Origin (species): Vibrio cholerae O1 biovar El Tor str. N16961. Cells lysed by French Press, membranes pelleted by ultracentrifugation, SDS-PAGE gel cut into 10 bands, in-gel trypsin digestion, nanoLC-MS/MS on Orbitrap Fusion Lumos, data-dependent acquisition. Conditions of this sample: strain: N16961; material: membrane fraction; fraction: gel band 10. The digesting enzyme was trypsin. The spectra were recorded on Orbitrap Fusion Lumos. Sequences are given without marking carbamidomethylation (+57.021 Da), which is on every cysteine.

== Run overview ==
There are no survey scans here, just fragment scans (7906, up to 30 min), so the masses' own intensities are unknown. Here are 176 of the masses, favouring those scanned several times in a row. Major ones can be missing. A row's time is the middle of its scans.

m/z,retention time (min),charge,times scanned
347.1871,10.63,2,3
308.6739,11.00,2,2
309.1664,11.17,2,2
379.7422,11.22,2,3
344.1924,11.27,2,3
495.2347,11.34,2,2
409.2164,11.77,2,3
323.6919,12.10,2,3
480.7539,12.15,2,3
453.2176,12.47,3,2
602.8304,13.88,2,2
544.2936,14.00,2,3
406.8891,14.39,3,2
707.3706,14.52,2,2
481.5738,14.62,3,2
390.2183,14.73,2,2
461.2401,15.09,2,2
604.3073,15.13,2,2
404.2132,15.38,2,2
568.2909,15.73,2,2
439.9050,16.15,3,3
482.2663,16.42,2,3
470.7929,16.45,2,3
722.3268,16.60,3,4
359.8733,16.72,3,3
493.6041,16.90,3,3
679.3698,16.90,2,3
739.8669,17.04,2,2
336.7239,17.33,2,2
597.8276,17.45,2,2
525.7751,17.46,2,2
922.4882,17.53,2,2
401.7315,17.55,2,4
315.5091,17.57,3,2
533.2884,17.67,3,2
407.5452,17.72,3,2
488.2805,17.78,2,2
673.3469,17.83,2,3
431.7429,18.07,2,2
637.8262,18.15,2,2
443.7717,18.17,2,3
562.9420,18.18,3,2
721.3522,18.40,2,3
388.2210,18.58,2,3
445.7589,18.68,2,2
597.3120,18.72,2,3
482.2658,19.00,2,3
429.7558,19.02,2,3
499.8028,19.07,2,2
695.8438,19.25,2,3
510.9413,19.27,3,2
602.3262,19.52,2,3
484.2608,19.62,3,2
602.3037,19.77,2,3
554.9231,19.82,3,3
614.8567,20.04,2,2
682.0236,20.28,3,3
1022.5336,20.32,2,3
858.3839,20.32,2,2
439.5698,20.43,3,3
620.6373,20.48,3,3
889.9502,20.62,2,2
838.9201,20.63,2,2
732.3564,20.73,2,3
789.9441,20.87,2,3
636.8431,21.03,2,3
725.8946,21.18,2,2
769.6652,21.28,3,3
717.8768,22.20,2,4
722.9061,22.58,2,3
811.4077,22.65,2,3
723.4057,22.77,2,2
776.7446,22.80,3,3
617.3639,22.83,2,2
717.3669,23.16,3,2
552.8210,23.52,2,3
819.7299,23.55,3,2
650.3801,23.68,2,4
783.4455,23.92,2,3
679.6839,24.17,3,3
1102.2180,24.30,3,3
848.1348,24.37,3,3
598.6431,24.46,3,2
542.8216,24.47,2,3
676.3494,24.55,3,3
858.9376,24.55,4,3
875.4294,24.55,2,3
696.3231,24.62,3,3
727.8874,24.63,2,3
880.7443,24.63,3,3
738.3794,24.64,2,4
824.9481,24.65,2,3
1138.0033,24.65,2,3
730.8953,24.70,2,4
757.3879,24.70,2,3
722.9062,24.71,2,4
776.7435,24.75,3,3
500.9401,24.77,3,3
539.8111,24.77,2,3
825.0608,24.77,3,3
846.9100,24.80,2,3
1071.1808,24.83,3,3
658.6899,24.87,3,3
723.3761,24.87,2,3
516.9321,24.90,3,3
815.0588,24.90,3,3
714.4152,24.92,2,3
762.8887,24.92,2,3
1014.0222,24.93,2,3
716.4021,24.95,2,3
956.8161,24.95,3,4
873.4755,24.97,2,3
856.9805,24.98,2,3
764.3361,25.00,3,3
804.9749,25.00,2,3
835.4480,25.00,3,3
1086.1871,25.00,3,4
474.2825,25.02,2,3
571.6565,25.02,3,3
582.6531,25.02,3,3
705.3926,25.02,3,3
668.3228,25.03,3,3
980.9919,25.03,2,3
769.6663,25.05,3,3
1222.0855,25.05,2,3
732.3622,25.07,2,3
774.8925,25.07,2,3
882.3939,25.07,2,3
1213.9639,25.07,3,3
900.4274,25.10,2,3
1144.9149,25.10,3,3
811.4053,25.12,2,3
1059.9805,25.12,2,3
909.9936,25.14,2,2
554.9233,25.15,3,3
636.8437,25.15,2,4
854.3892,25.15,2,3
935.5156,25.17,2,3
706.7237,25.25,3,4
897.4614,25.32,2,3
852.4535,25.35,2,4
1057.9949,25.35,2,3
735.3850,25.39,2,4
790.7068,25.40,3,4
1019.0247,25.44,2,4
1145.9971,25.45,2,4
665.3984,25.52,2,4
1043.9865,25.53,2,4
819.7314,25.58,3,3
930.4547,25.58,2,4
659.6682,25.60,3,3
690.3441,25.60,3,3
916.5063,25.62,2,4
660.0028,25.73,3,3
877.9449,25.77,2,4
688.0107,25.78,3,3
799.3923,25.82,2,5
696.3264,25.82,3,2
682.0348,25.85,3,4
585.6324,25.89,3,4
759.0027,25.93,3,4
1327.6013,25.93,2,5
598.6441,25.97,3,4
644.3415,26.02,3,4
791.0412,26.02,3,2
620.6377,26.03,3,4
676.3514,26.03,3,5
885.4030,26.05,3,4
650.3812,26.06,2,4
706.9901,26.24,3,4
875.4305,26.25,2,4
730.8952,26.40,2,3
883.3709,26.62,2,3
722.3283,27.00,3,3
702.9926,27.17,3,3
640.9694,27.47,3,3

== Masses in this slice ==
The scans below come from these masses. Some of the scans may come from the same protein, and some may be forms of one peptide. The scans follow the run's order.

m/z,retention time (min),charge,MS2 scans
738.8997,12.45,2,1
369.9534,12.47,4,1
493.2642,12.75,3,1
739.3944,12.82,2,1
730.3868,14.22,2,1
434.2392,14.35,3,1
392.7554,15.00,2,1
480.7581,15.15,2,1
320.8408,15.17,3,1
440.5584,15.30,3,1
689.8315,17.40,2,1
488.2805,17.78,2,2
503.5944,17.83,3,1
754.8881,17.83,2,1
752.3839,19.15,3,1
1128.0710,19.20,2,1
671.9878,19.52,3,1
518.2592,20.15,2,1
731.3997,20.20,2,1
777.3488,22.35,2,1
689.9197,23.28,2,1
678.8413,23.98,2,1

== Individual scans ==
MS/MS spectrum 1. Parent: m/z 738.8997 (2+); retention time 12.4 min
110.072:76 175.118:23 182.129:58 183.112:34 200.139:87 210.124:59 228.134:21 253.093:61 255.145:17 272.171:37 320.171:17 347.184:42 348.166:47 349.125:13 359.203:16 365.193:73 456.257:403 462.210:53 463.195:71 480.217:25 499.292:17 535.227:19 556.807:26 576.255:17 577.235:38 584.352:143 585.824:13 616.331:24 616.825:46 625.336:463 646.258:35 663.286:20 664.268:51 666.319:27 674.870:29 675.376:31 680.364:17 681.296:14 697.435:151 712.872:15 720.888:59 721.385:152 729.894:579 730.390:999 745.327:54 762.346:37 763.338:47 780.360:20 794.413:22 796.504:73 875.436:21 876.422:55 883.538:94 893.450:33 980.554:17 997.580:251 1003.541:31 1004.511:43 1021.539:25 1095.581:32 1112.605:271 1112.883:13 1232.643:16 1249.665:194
Peak labels: 110.072 Imm-H; 175.118 y1; 200.139 a2; 210.124 b2-H2O; 228.134 b2; 253.093 int. HD; 255.145 y2-NH3; 272.171 y2; 347.184 b3-H2O; 348.166 b3-NH3; 359.203 y3; 365.193 b3; 456.257 y4; 462.210 b4-H2O; 463.195 b4-NH3; 480.217 b4; 499.292 y9++; 556.807 y10++; 576.255 b5-H2O; 577.235 b5-NH3; 584.352 y5; 616.331 y11-H2O++; 616.825 y11-NH3++; 625.336 y11++; 663.286 b6-H2O; 664.268 b6-NH3; 674.870 y12++; 675.376 y12++ isotope; 681.296 b6; 697.435 y6; 729.894 prec-H2O++; 730.390 prec-NH3++; 762.346 b7-H2O; 763.338 b7-NH3; 780.360 b7; 796.504 y7; 875.436 b8-H2O; 876.422 b8-NH3; 883.538 y8; 893.450 b8; 980.554 y9-NH3; 997.580 y9; 1003.541 b9-H2O; 1004.511 b9-NH3; 1021.539 b9; 1095.581 y10-NH3; 1112.605 y10; 1232.643 y11-NH3; 1249.665 y11
Leading candidate: QVHDNSVLKPSPR (0.99)

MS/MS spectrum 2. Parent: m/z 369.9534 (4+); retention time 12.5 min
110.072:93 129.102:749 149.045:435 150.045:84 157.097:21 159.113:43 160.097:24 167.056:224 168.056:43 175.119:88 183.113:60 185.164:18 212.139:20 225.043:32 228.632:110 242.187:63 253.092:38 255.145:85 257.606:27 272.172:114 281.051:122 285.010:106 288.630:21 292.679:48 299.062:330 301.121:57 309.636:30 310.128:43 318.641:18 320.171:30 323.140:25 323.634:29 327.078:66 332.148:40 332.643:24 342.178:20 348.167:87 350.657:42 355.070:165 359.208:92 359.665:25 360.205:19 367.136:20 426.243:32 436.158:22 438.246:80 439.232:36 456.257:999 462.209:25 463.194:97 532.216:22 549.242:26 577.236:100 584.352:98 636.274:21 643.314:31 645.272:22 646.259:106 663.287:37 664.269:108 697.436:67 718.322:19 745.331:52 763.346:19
The same neutral mass as scan 1, in a different charge state and at about the same time. Recurring here: scan 1's y1, y2, y3, y4, y5 and y6.
Peak labels: 110.072 Imm-H; 175.119 y1; 228.632 y4++; 242.187 int. LK; 253.092 int. HD; 255.145 y2-NH3; 272.172 y2; 288.630 b5-H2O++; 292.679 y5++; 332.148 b6-H2O++; 342.178 y3-NH3; 348.167 b3-NH3; 359.208 y3; 367.136 int. HDN; 438.246 y4-H2O; 439.232 y4-NH3; 456.257 y4; 462.209 b4-H2O; 463.194 b4-NH3; 577.236 b5-NH3; 584.352 y5; 663.287 b6-H2O; 664.269 b6-NH3; 697.436 y6
Leading candidate: QVHDNSVLKPSPR (0.99)

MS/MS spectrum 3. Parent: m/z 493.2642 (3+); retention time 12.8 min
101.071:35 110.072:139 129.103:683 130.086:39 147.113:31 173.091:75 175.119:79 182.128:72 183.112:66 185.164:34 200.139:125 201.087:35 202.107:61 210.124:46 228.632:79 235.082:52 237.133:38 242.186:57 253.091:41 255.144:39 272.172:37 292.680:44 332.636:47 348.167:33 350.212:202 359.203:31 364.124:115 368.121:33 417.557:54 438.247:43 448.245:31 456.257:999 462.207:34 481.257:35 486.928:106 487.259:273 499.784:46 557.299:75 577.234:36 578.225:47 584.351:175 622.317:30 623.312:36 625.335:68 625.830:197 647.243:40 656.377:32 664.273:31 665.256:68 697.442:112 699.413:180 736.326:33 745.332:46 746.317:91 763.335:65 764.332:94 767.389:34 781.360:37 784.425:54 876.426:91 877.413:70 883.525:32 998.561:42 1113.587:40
Against scan 1, the neutral mass is about 0.99 Da heavier. Shared peaks include that scan's y1, y2, y3, y4 and y5. Moved by the same mass, divided by the ion's charge: that scan's y9 to 998.561, y9++ to 499.784, y10 to 1113.587, y10++ to 557.299, y11++ to 625.830.
Peak labels: 101.071 a1; 110.072 Imm-H; 175.119 y1; 200.139 a2; 210.124 b2-H2O; 228.632 y4++; 237.133 int. VH; 242.186 int. LK; 253.091 int. HD; 255.144 y2-NH3; 272.172 y2; 292.680 y5++; 332.636 b6-H2O++; 348.167 b3-NH3; 359.203 y3; 368.121 int. HDN[Deamidated]; 417.557 y11+++; 438.247 y4-H2O; 456.257 y4; 462.207 b4-H2O; 487.259 prec-H2O+++; 499.784 y9++; 557.299 y10++; 577.234 b5-H2O; 578.225 b5-NH3; 584.351 y5; 625.830 y11++; 664.273 b6-H2O; 665.256 b6-NH3; 763.335 b7-H2O; 876.426 b8-H2O; 877.413 b8-NH3; 998.561 y9; 1113.587 y10
Leading candidate: QVHDN[Deamidated]SVLKPSPR (0.99)

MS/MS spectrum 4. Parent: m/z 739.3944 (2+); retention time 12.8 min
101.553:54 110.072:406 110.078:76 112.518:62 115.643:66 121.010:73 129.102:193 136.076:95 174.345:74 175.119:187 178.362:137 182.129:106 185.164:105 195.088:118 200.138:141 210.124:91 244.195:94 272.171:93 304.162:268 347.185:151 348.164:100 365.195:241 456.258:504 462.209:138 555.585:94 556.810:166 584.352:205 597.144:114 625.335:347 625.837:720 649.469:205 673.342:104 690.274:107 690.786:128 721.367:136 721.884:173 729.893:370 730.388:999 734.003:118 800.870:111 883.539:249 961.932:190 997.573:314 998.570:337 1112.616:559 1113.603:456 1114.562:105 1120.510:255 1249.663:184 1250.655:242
Same neutral mass as scan 3, at another charge and at about the same time. Recurring here: that scan's y1, y2, y4, y5, y9, y10 and y11++.
Peak labels: 110.072 Imm-H; 175.119 y1; 200.138 a2; 210.124 b2-H2O; 272.171 y2; 347.185 b3-H2O; 348.164 b3-NH3; 365.195 b3; 456.258 y4; 462.209 b4-H2O; 584.352 y5; 625.837 y11++; 730.388 prec-H2O++; 883.539 y8; 998.570 y9; 1113.603 y10; 1250.655 y11
Leading candidate: QVHDN[Deamidated]SVLKPSPR (0.65); or QVHDNSVLKPSPR selected as M+1 (0.30)
The extra dalton could be deamidation or an isotope peak.

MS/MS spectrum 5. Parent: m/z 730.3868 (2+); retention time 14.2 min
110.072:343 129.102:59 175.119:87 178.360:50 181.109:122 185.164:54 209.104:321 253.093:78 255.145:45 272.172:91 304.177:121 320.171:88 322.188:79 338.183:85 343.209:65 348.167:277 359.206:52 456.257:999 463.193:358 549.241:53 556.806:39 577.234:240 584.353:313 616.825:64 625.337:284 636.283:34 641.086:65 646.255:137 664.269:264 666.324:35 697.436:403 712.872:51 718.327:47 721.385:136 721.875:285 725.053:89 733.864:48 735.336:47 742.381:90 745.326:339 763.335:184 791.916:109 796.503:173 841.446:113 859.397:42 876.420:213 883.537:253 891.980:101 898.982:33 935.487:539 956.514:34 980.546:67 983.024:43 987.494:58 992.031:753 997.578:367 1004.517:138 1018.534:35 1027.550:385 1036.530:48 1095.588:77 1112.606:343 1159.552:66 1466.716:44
Compared with scan 2, the neutral mass is about 17.03 Da lighter. Recurring here: scan 2's y1, y2, y3, y4, y5 and y6.
Peak labels: 110.072 Imm-H; 175.119 y1; 253.093 int. HD; 255.145 y2-NH3; 272.172 y2; 320.171 a3; 348.167 b3; 359.206 y3; 456.257 y4; 463.193 b4; 549.241 a5; 556.806 y10++; 577.234 b5; 584.353 y5; 616.825 y11-NH3++; 625.337 y11++; 646.255 b6-H2O; 664.269 b6; 697.436 y6; 721.385 prec-H2O++; 721.875 prec-NH3++; 745.326 b7-H2O; 763.335 b7; 796.503 y7; 859.397 b8-NH3; 876.420 b8; 883.537 y8; 980.546 y9-NH3; 987.494 b9-NH3; 997.578 y9; 1004.517 b9; 1095.588 y10-NH3; 1112.606 y10
Leading candidate: [Gln->pyro-Glu]-QVHDNSVLKPSPR (0.99)

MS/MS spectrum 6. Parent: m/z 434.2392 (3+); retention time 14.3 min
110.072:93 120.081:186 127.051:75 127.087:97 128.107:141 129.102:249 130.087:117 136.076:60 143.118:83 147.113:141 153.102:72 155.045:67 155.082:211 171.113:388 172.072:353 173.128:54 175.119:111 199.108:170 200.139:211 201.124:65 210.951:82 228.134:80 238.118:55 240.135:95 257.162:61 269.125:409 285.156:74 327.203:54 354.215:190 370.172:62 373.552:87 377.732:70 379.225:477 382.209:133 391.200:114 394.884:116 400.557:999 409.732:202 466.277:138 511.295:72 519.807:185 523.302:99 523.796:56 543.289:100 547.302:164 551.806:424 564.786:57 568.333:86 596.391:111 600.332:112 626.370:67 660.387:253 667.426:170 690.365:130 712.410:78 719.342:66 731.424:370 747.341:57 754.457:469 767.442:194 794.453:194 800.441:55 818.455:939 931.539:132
Peak labels: 129.102 y1-H2O; 130.087 y1-NH3; 147.113 y1; 171.113 a2; 199.108 b2; 228.134 a3; 238.118 b3-H2O; 269.125 int. PGN; 285.156 int. GNI; 327.203 y3-CH4SO; 370.172 b4; 377.732 y7-CH4SO++; 382.209 int. PGNI; 391.200 y3; 400.557 y11+++; 409.732 y7++; 466.277 y8++; 519.807 y10-CH4SO++; 543.289 y10-NH3++; 547.302 y4; 551.806 y10++; 568.333 y11-CH4SO++; 596.391 y5-CH4SO; 600.332 y11++; 660.387 y5; 667.426 y6-CH4SO; 731.424 y6; 754.457 y7-CH4SO; 800.441 y7-H2O; 818.455 y7; 931.539 y8
Leading candidate: TPGNISAIRPM[Oxidation]K (0.99)

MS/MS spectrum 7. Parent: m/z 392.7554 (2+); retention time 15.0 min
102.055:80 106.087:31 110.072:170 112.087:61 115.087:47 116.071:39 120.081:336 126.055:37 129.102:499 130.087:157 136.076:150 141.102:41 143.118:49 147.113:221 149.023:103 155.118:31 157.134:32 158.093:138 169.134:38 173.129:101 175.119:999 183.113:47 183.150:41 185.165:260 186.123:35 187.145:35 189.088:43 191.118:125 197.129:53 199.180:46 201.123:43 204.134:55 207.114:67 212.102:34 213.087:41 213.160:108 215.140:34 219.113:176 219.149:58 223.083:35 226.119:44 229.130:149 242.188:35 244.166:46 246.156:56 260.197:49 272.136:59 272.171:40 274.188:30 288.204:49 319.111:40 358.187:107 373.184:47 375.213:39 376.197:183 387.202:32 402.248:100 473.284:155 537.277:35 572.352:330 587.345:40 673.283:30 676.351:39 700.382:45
Peak labels: 112.087 Imm-R-NH3; 158.093 y1-NH3; 175.119 y1; 185.165 a2; 213.160 b2; 229.130 y2-NH3; 246.156 y2; 402.248 y4; 473.284 y5; 572.352 y6
Leading candidate: LVVAGVAR (0.95)

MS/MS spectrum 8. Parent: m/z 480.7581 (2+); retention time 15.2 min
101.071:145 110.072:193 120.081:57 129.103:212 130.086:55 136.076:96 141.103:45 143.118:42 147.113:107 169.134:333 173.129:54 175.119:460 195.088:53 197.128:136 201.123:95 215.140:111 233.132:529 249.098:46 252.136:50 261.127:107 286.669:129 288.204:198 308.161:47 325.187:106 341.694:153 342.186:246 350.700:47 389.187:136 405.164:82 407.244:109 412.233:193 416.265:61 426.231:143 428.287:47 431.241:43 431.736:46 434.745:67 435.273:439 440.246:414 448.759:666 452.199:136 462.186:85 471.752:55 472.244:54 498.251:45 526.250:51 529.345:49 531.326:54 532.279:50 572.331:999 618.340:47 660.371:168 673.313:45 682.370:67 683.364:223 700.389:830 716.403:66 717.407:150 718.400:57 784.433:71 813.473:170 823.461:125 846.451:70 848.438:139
Peak labels: 101.071 Imm-Q; 110.072 Imm-H; 120.081 Imm-F; 175.119 y1; 197.128 b2-CH4SO; 233.132 a2; 261.127 b2; 286.669 y4++; 288.204 y2; 325.187 b3-CH4SO; 342.186 y5-NH3++; 350.700 y5++; 389.187 b3; 407.244 y6++; 435.273 y3; 448.759 prec-CH4SO++; 471.752 prec-H2O++; 472.244 prec-NH3++; 498.251 a4; 526.250 b4; 572.331 y4; 673.313 b5; 683.364 y5-NH3; 700.389 y5; 813.473 y6
Leading candidate: M[Oxidation]LQHFIR (0.99)

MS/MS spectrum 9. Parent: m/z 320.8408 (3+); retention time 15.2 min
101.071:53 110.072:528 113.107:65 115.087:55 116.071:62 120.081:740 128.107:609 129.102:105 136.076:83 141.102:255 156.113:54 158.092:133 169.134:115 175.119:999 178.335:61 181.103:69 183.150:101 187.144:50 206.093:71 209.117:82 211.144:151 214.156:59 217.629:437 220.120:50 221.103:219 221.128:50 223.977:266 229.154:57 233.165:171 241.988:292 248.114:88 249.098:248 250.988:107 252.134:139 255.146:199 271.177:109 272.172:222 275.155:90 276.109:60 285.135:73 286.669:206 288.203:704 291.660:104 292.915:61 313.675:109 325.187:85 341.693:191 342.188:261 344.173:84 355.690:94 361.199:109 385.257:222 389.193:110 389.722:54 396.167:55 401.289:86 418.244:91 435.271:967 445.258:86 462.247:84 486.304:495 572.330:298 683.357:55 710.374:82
Same neutral mass as scan 8, in a different charge state and at about the same time. Recurring here: scan 8's y1, y2, y3, y4 and y4++.
Peak labels: 101.071 Imm-Q; 110.072 Imm-H; 120.081 Imm-F; 158.092 y1-NH3; 175.119 y1; 271.177 y2-NH3; 285.135 int. HF; 286.669 y4++; 288.203 y2; 325.187 b3-CH4SO; 342.188 y5-NH3++; 418.244 y3-NH3; 435.271 y3; 462.247 b4-CH4SO; 572.330 y4; 683.357 y5-NH3
Leading candidate: M[Oxidation]LQHFIR (0.98)

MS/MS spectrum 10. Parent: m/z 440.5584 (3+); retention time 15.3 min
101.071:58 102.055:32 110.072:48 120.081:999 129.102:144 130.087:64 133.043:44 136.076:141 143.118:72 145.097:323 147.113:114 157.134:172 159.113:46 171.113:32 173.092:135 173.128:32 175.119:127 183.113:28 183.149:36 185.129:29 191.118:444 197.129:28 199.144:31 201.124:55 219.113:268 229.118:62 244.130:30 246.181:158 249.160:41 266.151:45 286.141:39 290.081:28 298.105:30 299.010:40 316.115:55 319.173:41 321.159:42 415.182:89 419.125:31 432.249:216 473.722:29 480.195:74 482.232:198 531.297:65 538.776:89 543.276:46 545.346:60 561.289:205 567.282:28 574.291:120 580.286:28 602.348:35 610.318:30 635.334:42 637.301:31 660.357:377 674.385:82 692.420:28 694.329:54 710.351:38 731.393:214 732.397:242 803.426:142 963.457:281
Peak labels: 102.055 Imm-E; 133.043 Imm-C(cam); 145.097 a2; 173.092 b2; 175.119 y1; 244.130 b3; 419.125 int. CEE; 473.722 y7-NH3++; 482.232 y7++; 538.776 y8++; 545.346 y4; 574.291 y9++; 674.385 y5; 803.426 y6; 963.457 y7
Leading candidate: TAAICEELKER (0.99)
Likely co-fragmented peptide: HGGGGGGFGGGGFGSR, charge 3, m/z 440.87; its peaks: 319.173 y3; 480.195 b7; 580.286 y6; 694.329 y8

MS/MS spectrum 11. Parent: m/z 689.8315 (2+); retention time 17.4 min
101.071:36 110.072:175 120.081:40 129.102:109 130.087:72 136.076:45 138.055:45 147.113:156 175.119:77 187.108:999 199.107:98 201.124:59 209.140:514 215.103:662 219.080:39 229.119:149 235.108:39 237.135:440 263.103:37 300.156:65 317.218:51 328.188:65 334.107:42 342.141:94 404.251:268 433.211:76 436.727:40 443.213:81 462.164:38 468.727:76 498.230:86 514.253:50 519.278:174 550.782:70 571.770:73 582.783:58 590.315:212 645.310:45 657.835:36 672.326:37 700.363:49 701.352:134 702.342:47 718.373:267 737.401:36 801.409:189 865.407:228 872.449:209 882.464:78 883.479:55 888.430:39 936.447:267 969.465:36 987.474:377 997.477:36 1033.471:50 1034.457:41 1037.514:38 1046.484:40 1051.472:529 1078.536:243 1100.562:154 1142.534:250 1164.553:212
Peak labels: 101.071 Imm-Q; 129.102 y1-H2O; 130.087 y1-NH3; 147.113 y1; 187.108 a2; 201.124 int. LD-CO; 215.103 b2; 219.080 int. AM[Oxidation]; 229.119 int. LD; 300.156 int. LDA; 317.218 y3; 328.188 b3; 334.107 int. DAM[Oxidation]; 404.251 y4; 433.211 y8++; 436.727 y9-CH4SO++; 443.213 b4; 462.164 int. DAM[Oxidation]Q; 468.727 y9++; 514.253 b5; 519.278 y5; 550.782 y11-CH4SO++; 582.783 y11++; 590.315 y6; 657.835 prec-CH4SO++; 700.363 y7-H2O; 701.352 y7-NH3; 718.373 y7; 801.409 y8-CH4SO; 865.407 y8; 872.449 y9-CH4SO; 936.447 y9; 987.474 y10-CH4SO; 1033.471 y10-H2O; 1051.472 y10; 1100.562 y11-CH4SO; 1164.553 y11
Leading candidate: DVLDAM[Oxidation]QADSGIK (0.99)

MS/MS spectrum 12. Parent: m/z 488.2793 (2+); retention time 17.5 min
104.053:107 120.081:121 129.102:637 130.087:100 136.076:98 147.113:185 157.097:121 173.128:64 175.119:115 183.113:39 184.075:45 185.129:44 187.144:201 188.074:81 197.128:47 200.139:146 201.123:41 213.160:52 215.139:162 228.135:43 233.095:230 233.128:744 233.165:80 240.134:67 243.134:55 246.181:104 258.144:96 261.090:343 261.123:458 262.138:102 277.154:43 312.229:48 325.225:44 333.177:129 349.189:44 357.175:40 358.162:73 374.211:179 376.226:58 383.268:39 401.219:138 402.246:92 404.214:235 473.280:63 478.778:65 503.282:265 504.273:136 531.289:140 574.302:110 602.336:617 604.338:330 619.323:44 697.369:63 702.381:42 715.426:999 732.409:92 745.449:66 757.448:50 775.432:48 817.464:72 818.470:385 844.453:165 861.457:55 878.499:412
Peak labels: 129.102 y1-H2O; 130.087 y1-NH3; 147.113 y1; 240.134 b3-H2O; 258.144 b3; 262.138 y2; 333.177 y3; 404.214 y4; 844.453 y9-H2O
Leading candidate: LGSVSKAADK (0.85)

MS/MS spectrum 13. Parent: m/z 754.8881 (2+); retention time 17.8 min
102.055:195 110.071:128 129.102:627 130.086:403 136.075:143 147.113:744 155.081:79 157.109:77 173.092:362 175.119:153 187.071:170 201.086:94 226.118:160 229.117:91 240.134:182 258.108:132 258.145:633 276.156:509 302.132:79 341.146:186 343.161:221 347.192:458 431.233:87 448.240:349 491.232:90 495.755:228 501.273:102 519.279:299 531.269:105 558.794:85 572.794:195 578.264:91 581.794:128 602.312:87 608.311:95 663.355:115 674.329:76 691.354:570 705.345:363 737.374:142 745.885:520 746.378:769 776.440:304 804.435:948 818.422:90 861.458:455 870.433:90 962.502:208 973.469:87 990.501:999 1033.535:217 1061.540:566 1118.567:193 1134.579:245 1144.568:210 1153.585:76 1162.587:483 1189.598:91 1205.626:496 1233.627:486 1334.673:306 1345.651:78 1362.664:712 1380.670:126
Peak labels: 102.055 Imm-E; 129.102 y1-H2O; 130.086 y1-NH3; 136.075 Imm-Y; 147.113 y1; 155.081 int. AT-H2O; 173.092 int. AT; 187.071 int. GE; 201.086 int. EA; 258.108 int. GEA; 258.145 y2-H2O; 276.156 y2; 302.132 int. EAT; 347.192 y3; 431.233 b8++; 448.240 y4; 491.232 b4; 495.755 b9++; 501.273 y5-H2O; 519.279 y5; 531.269 b10++; 572.794 b11-H2O++; 578.264 b5; 581.794 b11++; 608.311 b12-H2O++; 663.355 a6; 674.329 b6-NH3; 691.354 b6; 705.345 y7; 745.885 prec-H2O++; 746.378 prec-NH3++; 776.440 a7; 804.435 b7; 818.422 y8; 861.458 b8; 962.502 a9; 973.469 b9-NH3; 990.501 b9; 1061.540 b10; 1144.568 b11-H2O; 1162.587 b11; 1205.626 a12; 1233.627 b12; 1334.673 y13-H2O; 1345.651 b13-NH3; 1362.664 b13
Leading candidate: RNYGSLIGEATAEK (0.99)

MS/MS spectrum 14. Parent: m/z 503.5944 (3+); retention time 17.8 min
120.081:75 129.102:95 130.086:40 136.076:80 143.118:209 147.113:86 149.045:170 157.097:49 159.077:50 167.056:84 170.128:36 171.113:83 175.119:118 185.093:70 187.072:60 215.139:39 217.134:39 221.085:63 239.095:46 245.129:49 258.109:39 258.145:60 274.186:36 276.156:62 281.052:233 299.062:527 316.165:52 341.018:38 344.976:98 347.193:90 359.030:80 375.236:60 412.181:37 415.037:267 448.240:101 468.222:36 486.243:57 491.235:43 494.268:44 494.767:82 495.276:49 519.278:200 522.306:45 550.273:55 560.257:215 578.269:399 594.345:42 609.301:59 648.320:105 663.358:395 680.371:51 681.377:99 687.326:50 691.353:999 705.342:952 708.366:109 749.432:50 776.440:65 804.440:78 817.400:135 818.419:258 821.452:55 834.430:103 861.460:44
Same neutral mass as scan 13, at another charge and at about the same time. Shared peaks include that scan's b8, y1, y2, y3, y4, y5, y7 and y8.
Peak labels: 129.102 y1-H2O; 130.086 y1-NH3; 136.076 Imm-Y; 143.118 int. IG-CO; 147.113 y1; 159.077 int. GE-CO; 171.113 int. IG; 187.072 int. GE; 258.109 int. GEA; 258.145 y2-H2O; 276.156 y2; 347.193 y3; 448.240 y4; 491.235 b4; 519.278 y5; 550.273 a5; 560.257 b5-H2O; 578.269 b5; 648.320 y6; 663.358 a6; 687.326 y7-H2O; 691.353 b6; 705.342 y7; 776.440 a7; 804.440 b7; 818.419 y8; 861.460 b8
Leading candidate: RNYGSLIGEATAEK (0.99)

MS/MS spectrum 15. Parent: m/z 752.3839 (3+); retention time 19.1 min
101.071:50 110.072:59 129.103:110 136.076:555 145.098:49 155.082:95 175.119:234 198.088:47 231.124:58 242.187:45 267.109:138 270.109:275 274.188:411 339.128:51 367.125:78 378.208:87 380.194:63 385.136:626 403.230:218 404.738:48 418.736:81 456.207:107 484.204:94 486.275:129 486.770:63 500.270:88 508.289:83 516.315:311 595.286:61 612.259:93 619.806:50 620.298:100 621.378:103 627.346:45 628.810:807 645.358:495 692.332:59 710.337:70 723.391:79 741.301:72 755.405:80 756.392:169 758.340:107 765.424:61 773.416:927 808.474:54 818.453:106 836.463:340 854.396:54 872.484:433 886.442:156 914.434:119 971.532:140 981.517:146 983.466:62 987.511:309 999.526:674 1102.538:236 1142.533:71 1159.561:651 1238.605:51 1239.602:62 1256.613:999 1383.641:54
Peak labels: 101.071 Imm-Q; 110.072 Imm-H; 136.076 Imm-Y; 155.082 int. PG; 175.119 y1; 242.187 b2; 267.109 int. HE; 270.109 int. PGD; 274.188 y2; 378.208 y6-H2O++; 380.194 int. HEI; 385.136 int. PGDD; 403.230 y3; 418.736 b8++; 484.204 int. PGDDV; 500.270 b9++; 508.289 b4; 516.315 y4; 612.259 int. PGDDVQ; 619.806 y11-H2O++; 620.298 y11-NH3++; 621.378 b5; 627.346 y5-H2O; 628.810 y11++; 645.358 y5; 692.332 b13++; 710.337 y12++; 755.405 y6-H2O; 756.392 y6-NH3; 765.424 b7; 773.416 y6; 808.474 a8; 818.453 b8-H2O; 836.463 b8; 872.484 y7; 971.532 a9; 981.517 b9-H2O; 987.511 y8; 999.526 b9; 1102.538 y9; 1142.533 y10-NH3; 1159.561 y10; 1238.605 y11-H2O; 1239.602 y11-H2O isotope; 1256.613 y11
Leading candidate: IKHEIGSAYPGDDVQEIEVR (0.99)

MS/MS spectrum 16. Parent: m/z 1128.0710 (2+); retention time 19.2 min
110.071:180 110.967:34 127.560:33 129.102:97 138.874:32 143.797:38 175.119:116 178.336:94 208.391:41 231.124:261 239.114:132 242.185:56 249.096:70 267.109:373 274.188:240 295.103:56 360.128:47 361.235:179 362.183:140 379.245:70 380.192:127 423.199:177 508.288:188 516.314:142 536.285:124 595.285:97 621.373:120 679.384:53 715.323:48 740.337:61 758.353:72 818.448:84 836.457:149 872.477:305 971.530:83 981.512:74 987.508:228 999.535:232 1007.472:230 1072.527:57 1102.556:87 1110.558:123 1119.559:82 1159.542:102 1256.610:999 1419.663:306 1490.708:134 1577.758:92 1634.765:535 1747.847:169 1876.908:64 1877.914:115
The same neutral mass as scan 15, at another charge and at about the same time. The peaks in common include scan 15's y1, y2, y4, y7, y8, y9, y10 and y11.
Peak labels: 110.071 Imm-H; 175.119 y1; 239.114 int. HE-CO; 242.185 b2; 249.096 int. HE-H2O; 267.109 int. HE; 274.188 y2; 361.235 b3-H2O; 362.183 int. HEI-H2O; 379.245 b3; 380.192 int. HEI; 508.288 b4; 516.314 y4; 621.373 b5; 818.448 b8-H2O; 836.457 b8; 872.477 y7; 971.530 a9; 981.512 b9-H2O; 987.508 y8; 999.535 b9; 1007.472 y18++; 1102.556 y9; 1119.559 prec-NH3++; 1159.542 y10; 1256.610 y11; 1419.663 y12; 1490.708 y13; 1577.758 y14; 1634.765 y15; 1747.847 y16; 1876.908 y17; 1877.914 y17 isotope
Leading candidate: IKHEIGSAYPGDDVQEIEVR (0.99)

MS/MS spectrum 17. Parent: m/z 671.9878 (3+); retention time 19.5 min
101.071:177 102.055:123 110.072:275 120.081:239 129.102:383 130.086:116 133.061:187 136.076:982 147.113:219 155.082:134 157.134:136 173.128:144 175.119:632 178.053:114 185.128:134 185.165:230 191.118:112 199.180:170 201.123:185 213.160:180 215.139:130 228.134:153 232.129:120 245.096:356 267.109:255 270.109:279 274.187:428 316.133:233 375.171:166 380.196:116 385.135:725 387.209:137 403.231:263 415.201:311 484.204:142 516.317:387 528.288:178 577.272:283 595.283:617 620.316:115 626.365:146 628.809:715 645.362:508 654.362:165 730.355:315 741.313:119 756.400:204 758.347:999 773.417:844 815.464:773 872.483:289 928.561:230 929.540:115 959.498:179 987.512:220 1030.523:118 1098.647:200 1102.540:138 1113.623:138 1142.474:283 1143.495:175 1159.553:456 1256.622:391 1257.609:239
Compared with scan 16, this peptide measures about 241.19 Da lighter. Shared peaks include that scan's y1, y2, y4, y7, y8, y9, y10 and y11. Moved by the same mass: that scan's b4 to 267.109 (b2 here), b5 to 380.196 (b3 here), b8 to 595.283 (b6 here), b9 to 758.347 (b7 here).
Peak labels: 101.071 Imm-Q; 102.055 Imm-E; 110.072 Imm-H; 136.076 Imm-Y; 155.082 int. PG; 175.119 y1; 228.134 int. VQ; 267.109 b2; 270.109 int. PGD; 274.187 y2; 380.196 b3; 385.135 int. PGDD; 387.209 y6++; 403.231 y3; 484.204 int. PGDDV; 516.317 y4; 577.272 b6-H2O; 595.283 b6; 628.809 y11++; 645.362 y5; 730.355 a7; 741.313 b14-NH3++; 758.347 b7; 773.417 y6; 872.483 y7; 987.512 y8; 1102.540 y9; 1142.474 b11; 1159.553 y10; 1256.622 y11
Leading candidate: HEIGSAYPGDDVQEIEVR (0.99)

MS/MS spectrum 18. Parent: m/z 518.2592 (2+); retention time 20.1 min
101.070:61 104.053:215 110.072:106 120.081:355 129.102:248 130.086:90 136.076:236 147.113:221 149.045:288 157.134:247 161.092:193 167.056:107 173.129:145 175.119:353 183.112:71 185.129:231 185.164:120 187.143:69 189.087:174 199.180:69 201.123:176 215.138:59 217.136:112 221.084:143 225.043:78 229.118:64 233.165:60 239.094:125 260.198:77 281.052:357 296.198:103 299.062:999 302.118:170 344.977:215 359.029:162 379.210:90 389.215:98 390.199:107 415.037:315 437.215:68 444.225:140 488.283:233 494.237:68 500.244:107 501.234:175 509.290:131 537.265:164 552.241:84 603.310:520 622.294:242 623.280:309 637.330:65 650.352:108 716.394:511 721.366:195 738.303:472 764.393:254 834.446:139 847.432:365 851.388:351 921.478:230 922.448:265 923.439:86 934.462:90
Peak labels: 104.053 Imm-M; 161.092 a2; 175.119 y1; 189.087 b2; 302.118 b3-H2O; 389.215 y3; 488.283 y4; 603.310 y5; 716.394 y6; 847.432 y7; 934.462 y8
Leading candidate: TSMLDVVDR (0.99)

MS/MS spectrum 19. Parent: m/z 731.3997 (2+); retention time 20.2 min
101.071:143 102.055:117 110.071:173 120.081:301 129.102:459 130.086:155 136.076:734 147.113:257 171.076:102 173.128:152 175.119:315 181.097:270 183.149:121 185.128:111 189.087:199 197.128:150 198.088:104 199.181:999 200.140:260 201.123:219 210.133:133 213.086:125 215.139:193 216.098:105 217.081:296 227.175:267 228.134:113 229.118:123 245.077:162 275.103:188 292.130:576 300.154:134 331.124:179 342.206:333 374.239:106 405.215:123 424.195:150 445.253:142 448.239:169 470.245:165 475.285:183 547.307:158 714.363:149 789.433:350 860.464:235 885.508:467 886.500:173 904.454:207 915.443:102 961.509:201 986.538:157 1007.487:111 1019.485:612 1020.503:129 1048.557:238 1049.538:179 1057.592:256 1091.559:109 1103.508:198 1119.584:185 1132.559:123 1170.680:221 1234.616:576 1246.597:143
Peak labels: 101.071 Imm-Q; 129.102 y1-H2O; 130.086 y1-NH3; 136.076 Imm-Y; 147.113 y1; 275.103 b2-NH3; 292.130 b2; 405.215 b3; 885.508 y8; 1057.592 y10; 1170.680 y11
Leading candidate: YQIATPVVQDVTK (0.90)
Likely co-fragmented peptide: LIDASTAEIVETAK, charge 2, m/z 730.89; its peaks: 227.175 b2; 342.206 b3; 448.239 y4; 547.307 y5; 789.433 y7; 1048.557 y10; 1234.616 y12

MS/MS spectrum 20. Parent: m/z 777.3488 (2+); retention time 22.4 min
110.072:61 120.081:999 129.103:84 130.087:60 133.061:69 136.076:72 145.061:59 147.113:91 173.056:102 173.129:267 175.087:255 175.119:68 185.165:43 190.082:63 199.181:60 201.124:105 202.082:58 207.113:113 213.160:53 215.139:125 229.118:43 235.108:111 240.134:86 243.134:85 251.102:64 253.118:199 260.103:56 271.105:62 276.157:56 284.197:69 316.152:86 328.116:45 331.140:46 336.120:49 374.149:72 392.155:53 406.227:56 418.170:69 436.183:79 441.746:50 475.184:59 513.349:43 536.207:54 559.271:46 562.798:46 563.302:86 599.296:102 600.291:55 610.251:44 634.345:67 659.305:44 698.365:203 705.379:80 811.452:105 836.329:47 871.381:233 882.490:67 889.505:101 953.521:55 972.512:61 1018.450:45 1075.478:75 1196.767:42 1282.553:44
Peak labels: 120.081 Imm-F; 129.103 y1-H2O; 130.087 y1-NH3; 136.076 Imm-Y; 147.113 y1; 173.129 a2; 201.124 b2; 316.152 b3; 328.116 int. PDD; 336.120 int. DYG; 475.184 int. FPDD; 659.305 y5; 871.381 y7; 1018.450 y8; 1075.478 y9
Leading candidate: SIDYGFPDDFYSK (0.90)
Likely co-fragmented peptide: HVYAQVIAANGSEVIAAASTVEK, charge 3, m/z 776.74; its peaks: 276.157 y2; 563.302 y5; 599.296 b5; 634.345 y6; 698.365 b6; 705.379 y7; 811.452 b7; 882.490 b8; 889.505 y9; 953.521 b9

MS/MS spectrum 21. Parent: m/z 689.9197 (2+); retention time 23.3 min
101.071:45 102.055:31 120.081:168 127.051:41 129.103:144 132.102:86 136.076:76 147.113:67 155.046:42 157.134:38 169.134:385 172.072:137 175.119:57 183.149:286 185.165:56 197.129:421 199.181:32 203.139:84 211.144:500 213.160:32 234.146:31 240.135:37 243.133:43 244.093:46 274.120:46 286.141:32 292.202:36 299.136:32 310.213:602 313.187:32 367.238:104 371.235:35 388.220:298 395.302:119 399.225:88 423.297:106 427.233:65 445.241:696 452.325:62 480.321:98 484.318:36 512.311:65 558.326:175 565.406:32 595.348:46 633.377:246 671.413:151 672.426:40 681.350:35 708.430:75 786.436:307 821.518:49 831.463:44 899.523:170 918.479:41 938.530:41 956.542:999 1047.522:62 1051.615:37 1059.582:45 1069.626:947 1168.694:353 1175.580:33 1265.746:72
Peak labels: 129.103 y1-H2O; 147.113 y1; 169.134 int. PV-CO; 183.149 a2; 185.165 int. VL-CO; 197.129 int. PV; 211.144 b2; 213.160 int. VL; 234.146 y2; 286.141 int. GID; 292.202 b3-H2O; 299.136 int. GPGS; 310.213 b3; 388.220 y4; 395.302 a4; 399.225 int. LGID; 423.297 b4; 427.233 y5-H2O; 445.241 y5; 452.325 a5; 480.321 b5; 558.326 y6; 595.348 int. PVLGID; 633.377 y13++; 671.413 y7; 708.430 b7; 786.436 y8; 821.518 b8; 899.523 y9; 938.530 y10-H2O; 956.542 y10; 1051.615 y11-H2O; 1069.626 y11; 1168.694 y12; 1265.746 y13
Leading candidate: LPVLGIDLIGPGSK (0.99)

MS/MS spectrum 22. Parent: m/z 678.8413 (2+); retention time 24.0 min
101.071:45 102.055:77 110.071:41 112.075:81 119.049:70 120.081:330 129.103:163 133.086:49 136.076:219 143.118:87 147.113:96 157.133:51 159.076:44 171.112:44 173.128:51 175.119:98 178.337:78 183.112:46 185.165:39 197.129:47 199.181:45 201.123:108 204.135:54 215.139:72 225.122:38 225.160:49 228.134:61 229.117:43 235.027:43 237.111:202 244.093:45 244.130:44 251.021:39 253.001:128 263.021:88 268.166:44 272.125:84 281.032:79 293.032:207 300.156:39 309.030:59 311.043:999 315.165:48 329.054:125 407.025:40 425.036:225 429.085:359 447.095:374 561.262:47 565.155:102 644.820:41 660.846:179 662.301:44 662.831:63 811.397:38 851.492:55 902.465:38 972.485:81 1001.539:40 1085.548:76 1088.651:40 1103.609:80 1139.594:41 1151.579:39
Peak labels: 102.055 Imm-E; 120.081 Imm-F; 129.103 y1-H2O; 136.076 Imm-Y; 147.113 y1; 244.130 a3; 272.125 b3; 972.485 y8; 1085.548 y9
Leading candidate: DGVIADFYVTEK (0.90)

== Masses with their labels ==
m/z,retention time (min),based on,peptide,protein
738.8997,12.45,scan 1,QVHDNSVLKPSPR,mreB
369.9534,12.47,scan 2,QVHDNSVLKPSPR,mreB
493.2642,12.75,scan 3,QVHDN[Deamidated]SVLKPSPR,mreB
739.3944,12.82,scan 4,QVHDN[Deamidated]SVLKPSPR (uncertain),mreB
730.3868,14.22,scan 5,[Gln->pyro-Glu]-QVHDNSVLKPSPR,mreB
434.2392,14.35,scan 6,TPGNISAIRPM[Oxidation]K,mreB
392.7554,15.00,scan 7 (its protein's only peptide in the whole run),LVVAGVAR,"Periplasmic linker protein, putative (Q9KRG8) (rests on one peptide)"
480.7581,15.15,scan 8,M[Oxidation]LQHFIR,mreB
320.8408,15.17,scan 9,M[Oxidation]LQHFIR,mreB
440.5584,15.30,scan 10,TAAICEELKER,glpK
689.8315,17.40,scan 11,DVLDAM[Oxidation]QADSGIK,glpK
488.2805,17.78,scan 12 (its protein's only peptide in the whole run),LGSVSKAADK,"Transcriptional regulator, LysR family (Q9KTV6) (rests on one peptide)"
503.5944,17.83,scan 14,RNYGSLIGEATAEK,mreB
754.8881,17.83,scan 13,RNYGSLIGEATAEK,mreB
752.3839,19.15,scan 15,IKHEIGSAYPGDDVQEIEVR,mreB
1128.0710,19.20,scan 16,IKHEIGSAYPGDDVQEIEVR,mreB
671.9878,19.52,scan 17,HEIGSAYPGDDVQEIEVR,mreB
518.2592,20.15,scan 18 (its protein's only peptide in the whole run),TSMLDVVDR,Toxin secretion ATP-binding protein (Q9KKL9) (rests on one peptide)
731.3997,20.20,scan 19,YQIATPVVQDVTK,nanK
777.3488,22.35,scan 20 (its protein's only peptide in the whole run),SIDYGFPDDFYSK,tsiV3 (rests on one peptide)
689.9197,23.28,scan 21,LPVLGIDLIGPGSK,Stringent starvation protein A (Q9KUE5)
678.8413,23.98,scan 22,DGVIADFYVTEK,mreB

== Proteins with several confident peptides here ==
- Scans 1, 2, 3, 4, 5, 6, 8, 9, 13, 14, 15, 16, 17 and 22: 7 peptides of Cell shape-determining protein MreB (mreB, H9L4S9). These scans cover residues 66-109 and 204-237 of its 347 residues.
- Scans 10 and 11: 2 peptides of Glycerol kinase (glpK, Q9KLJ9). These scans cover residues 109-119 and 391-403 of its 505 residues.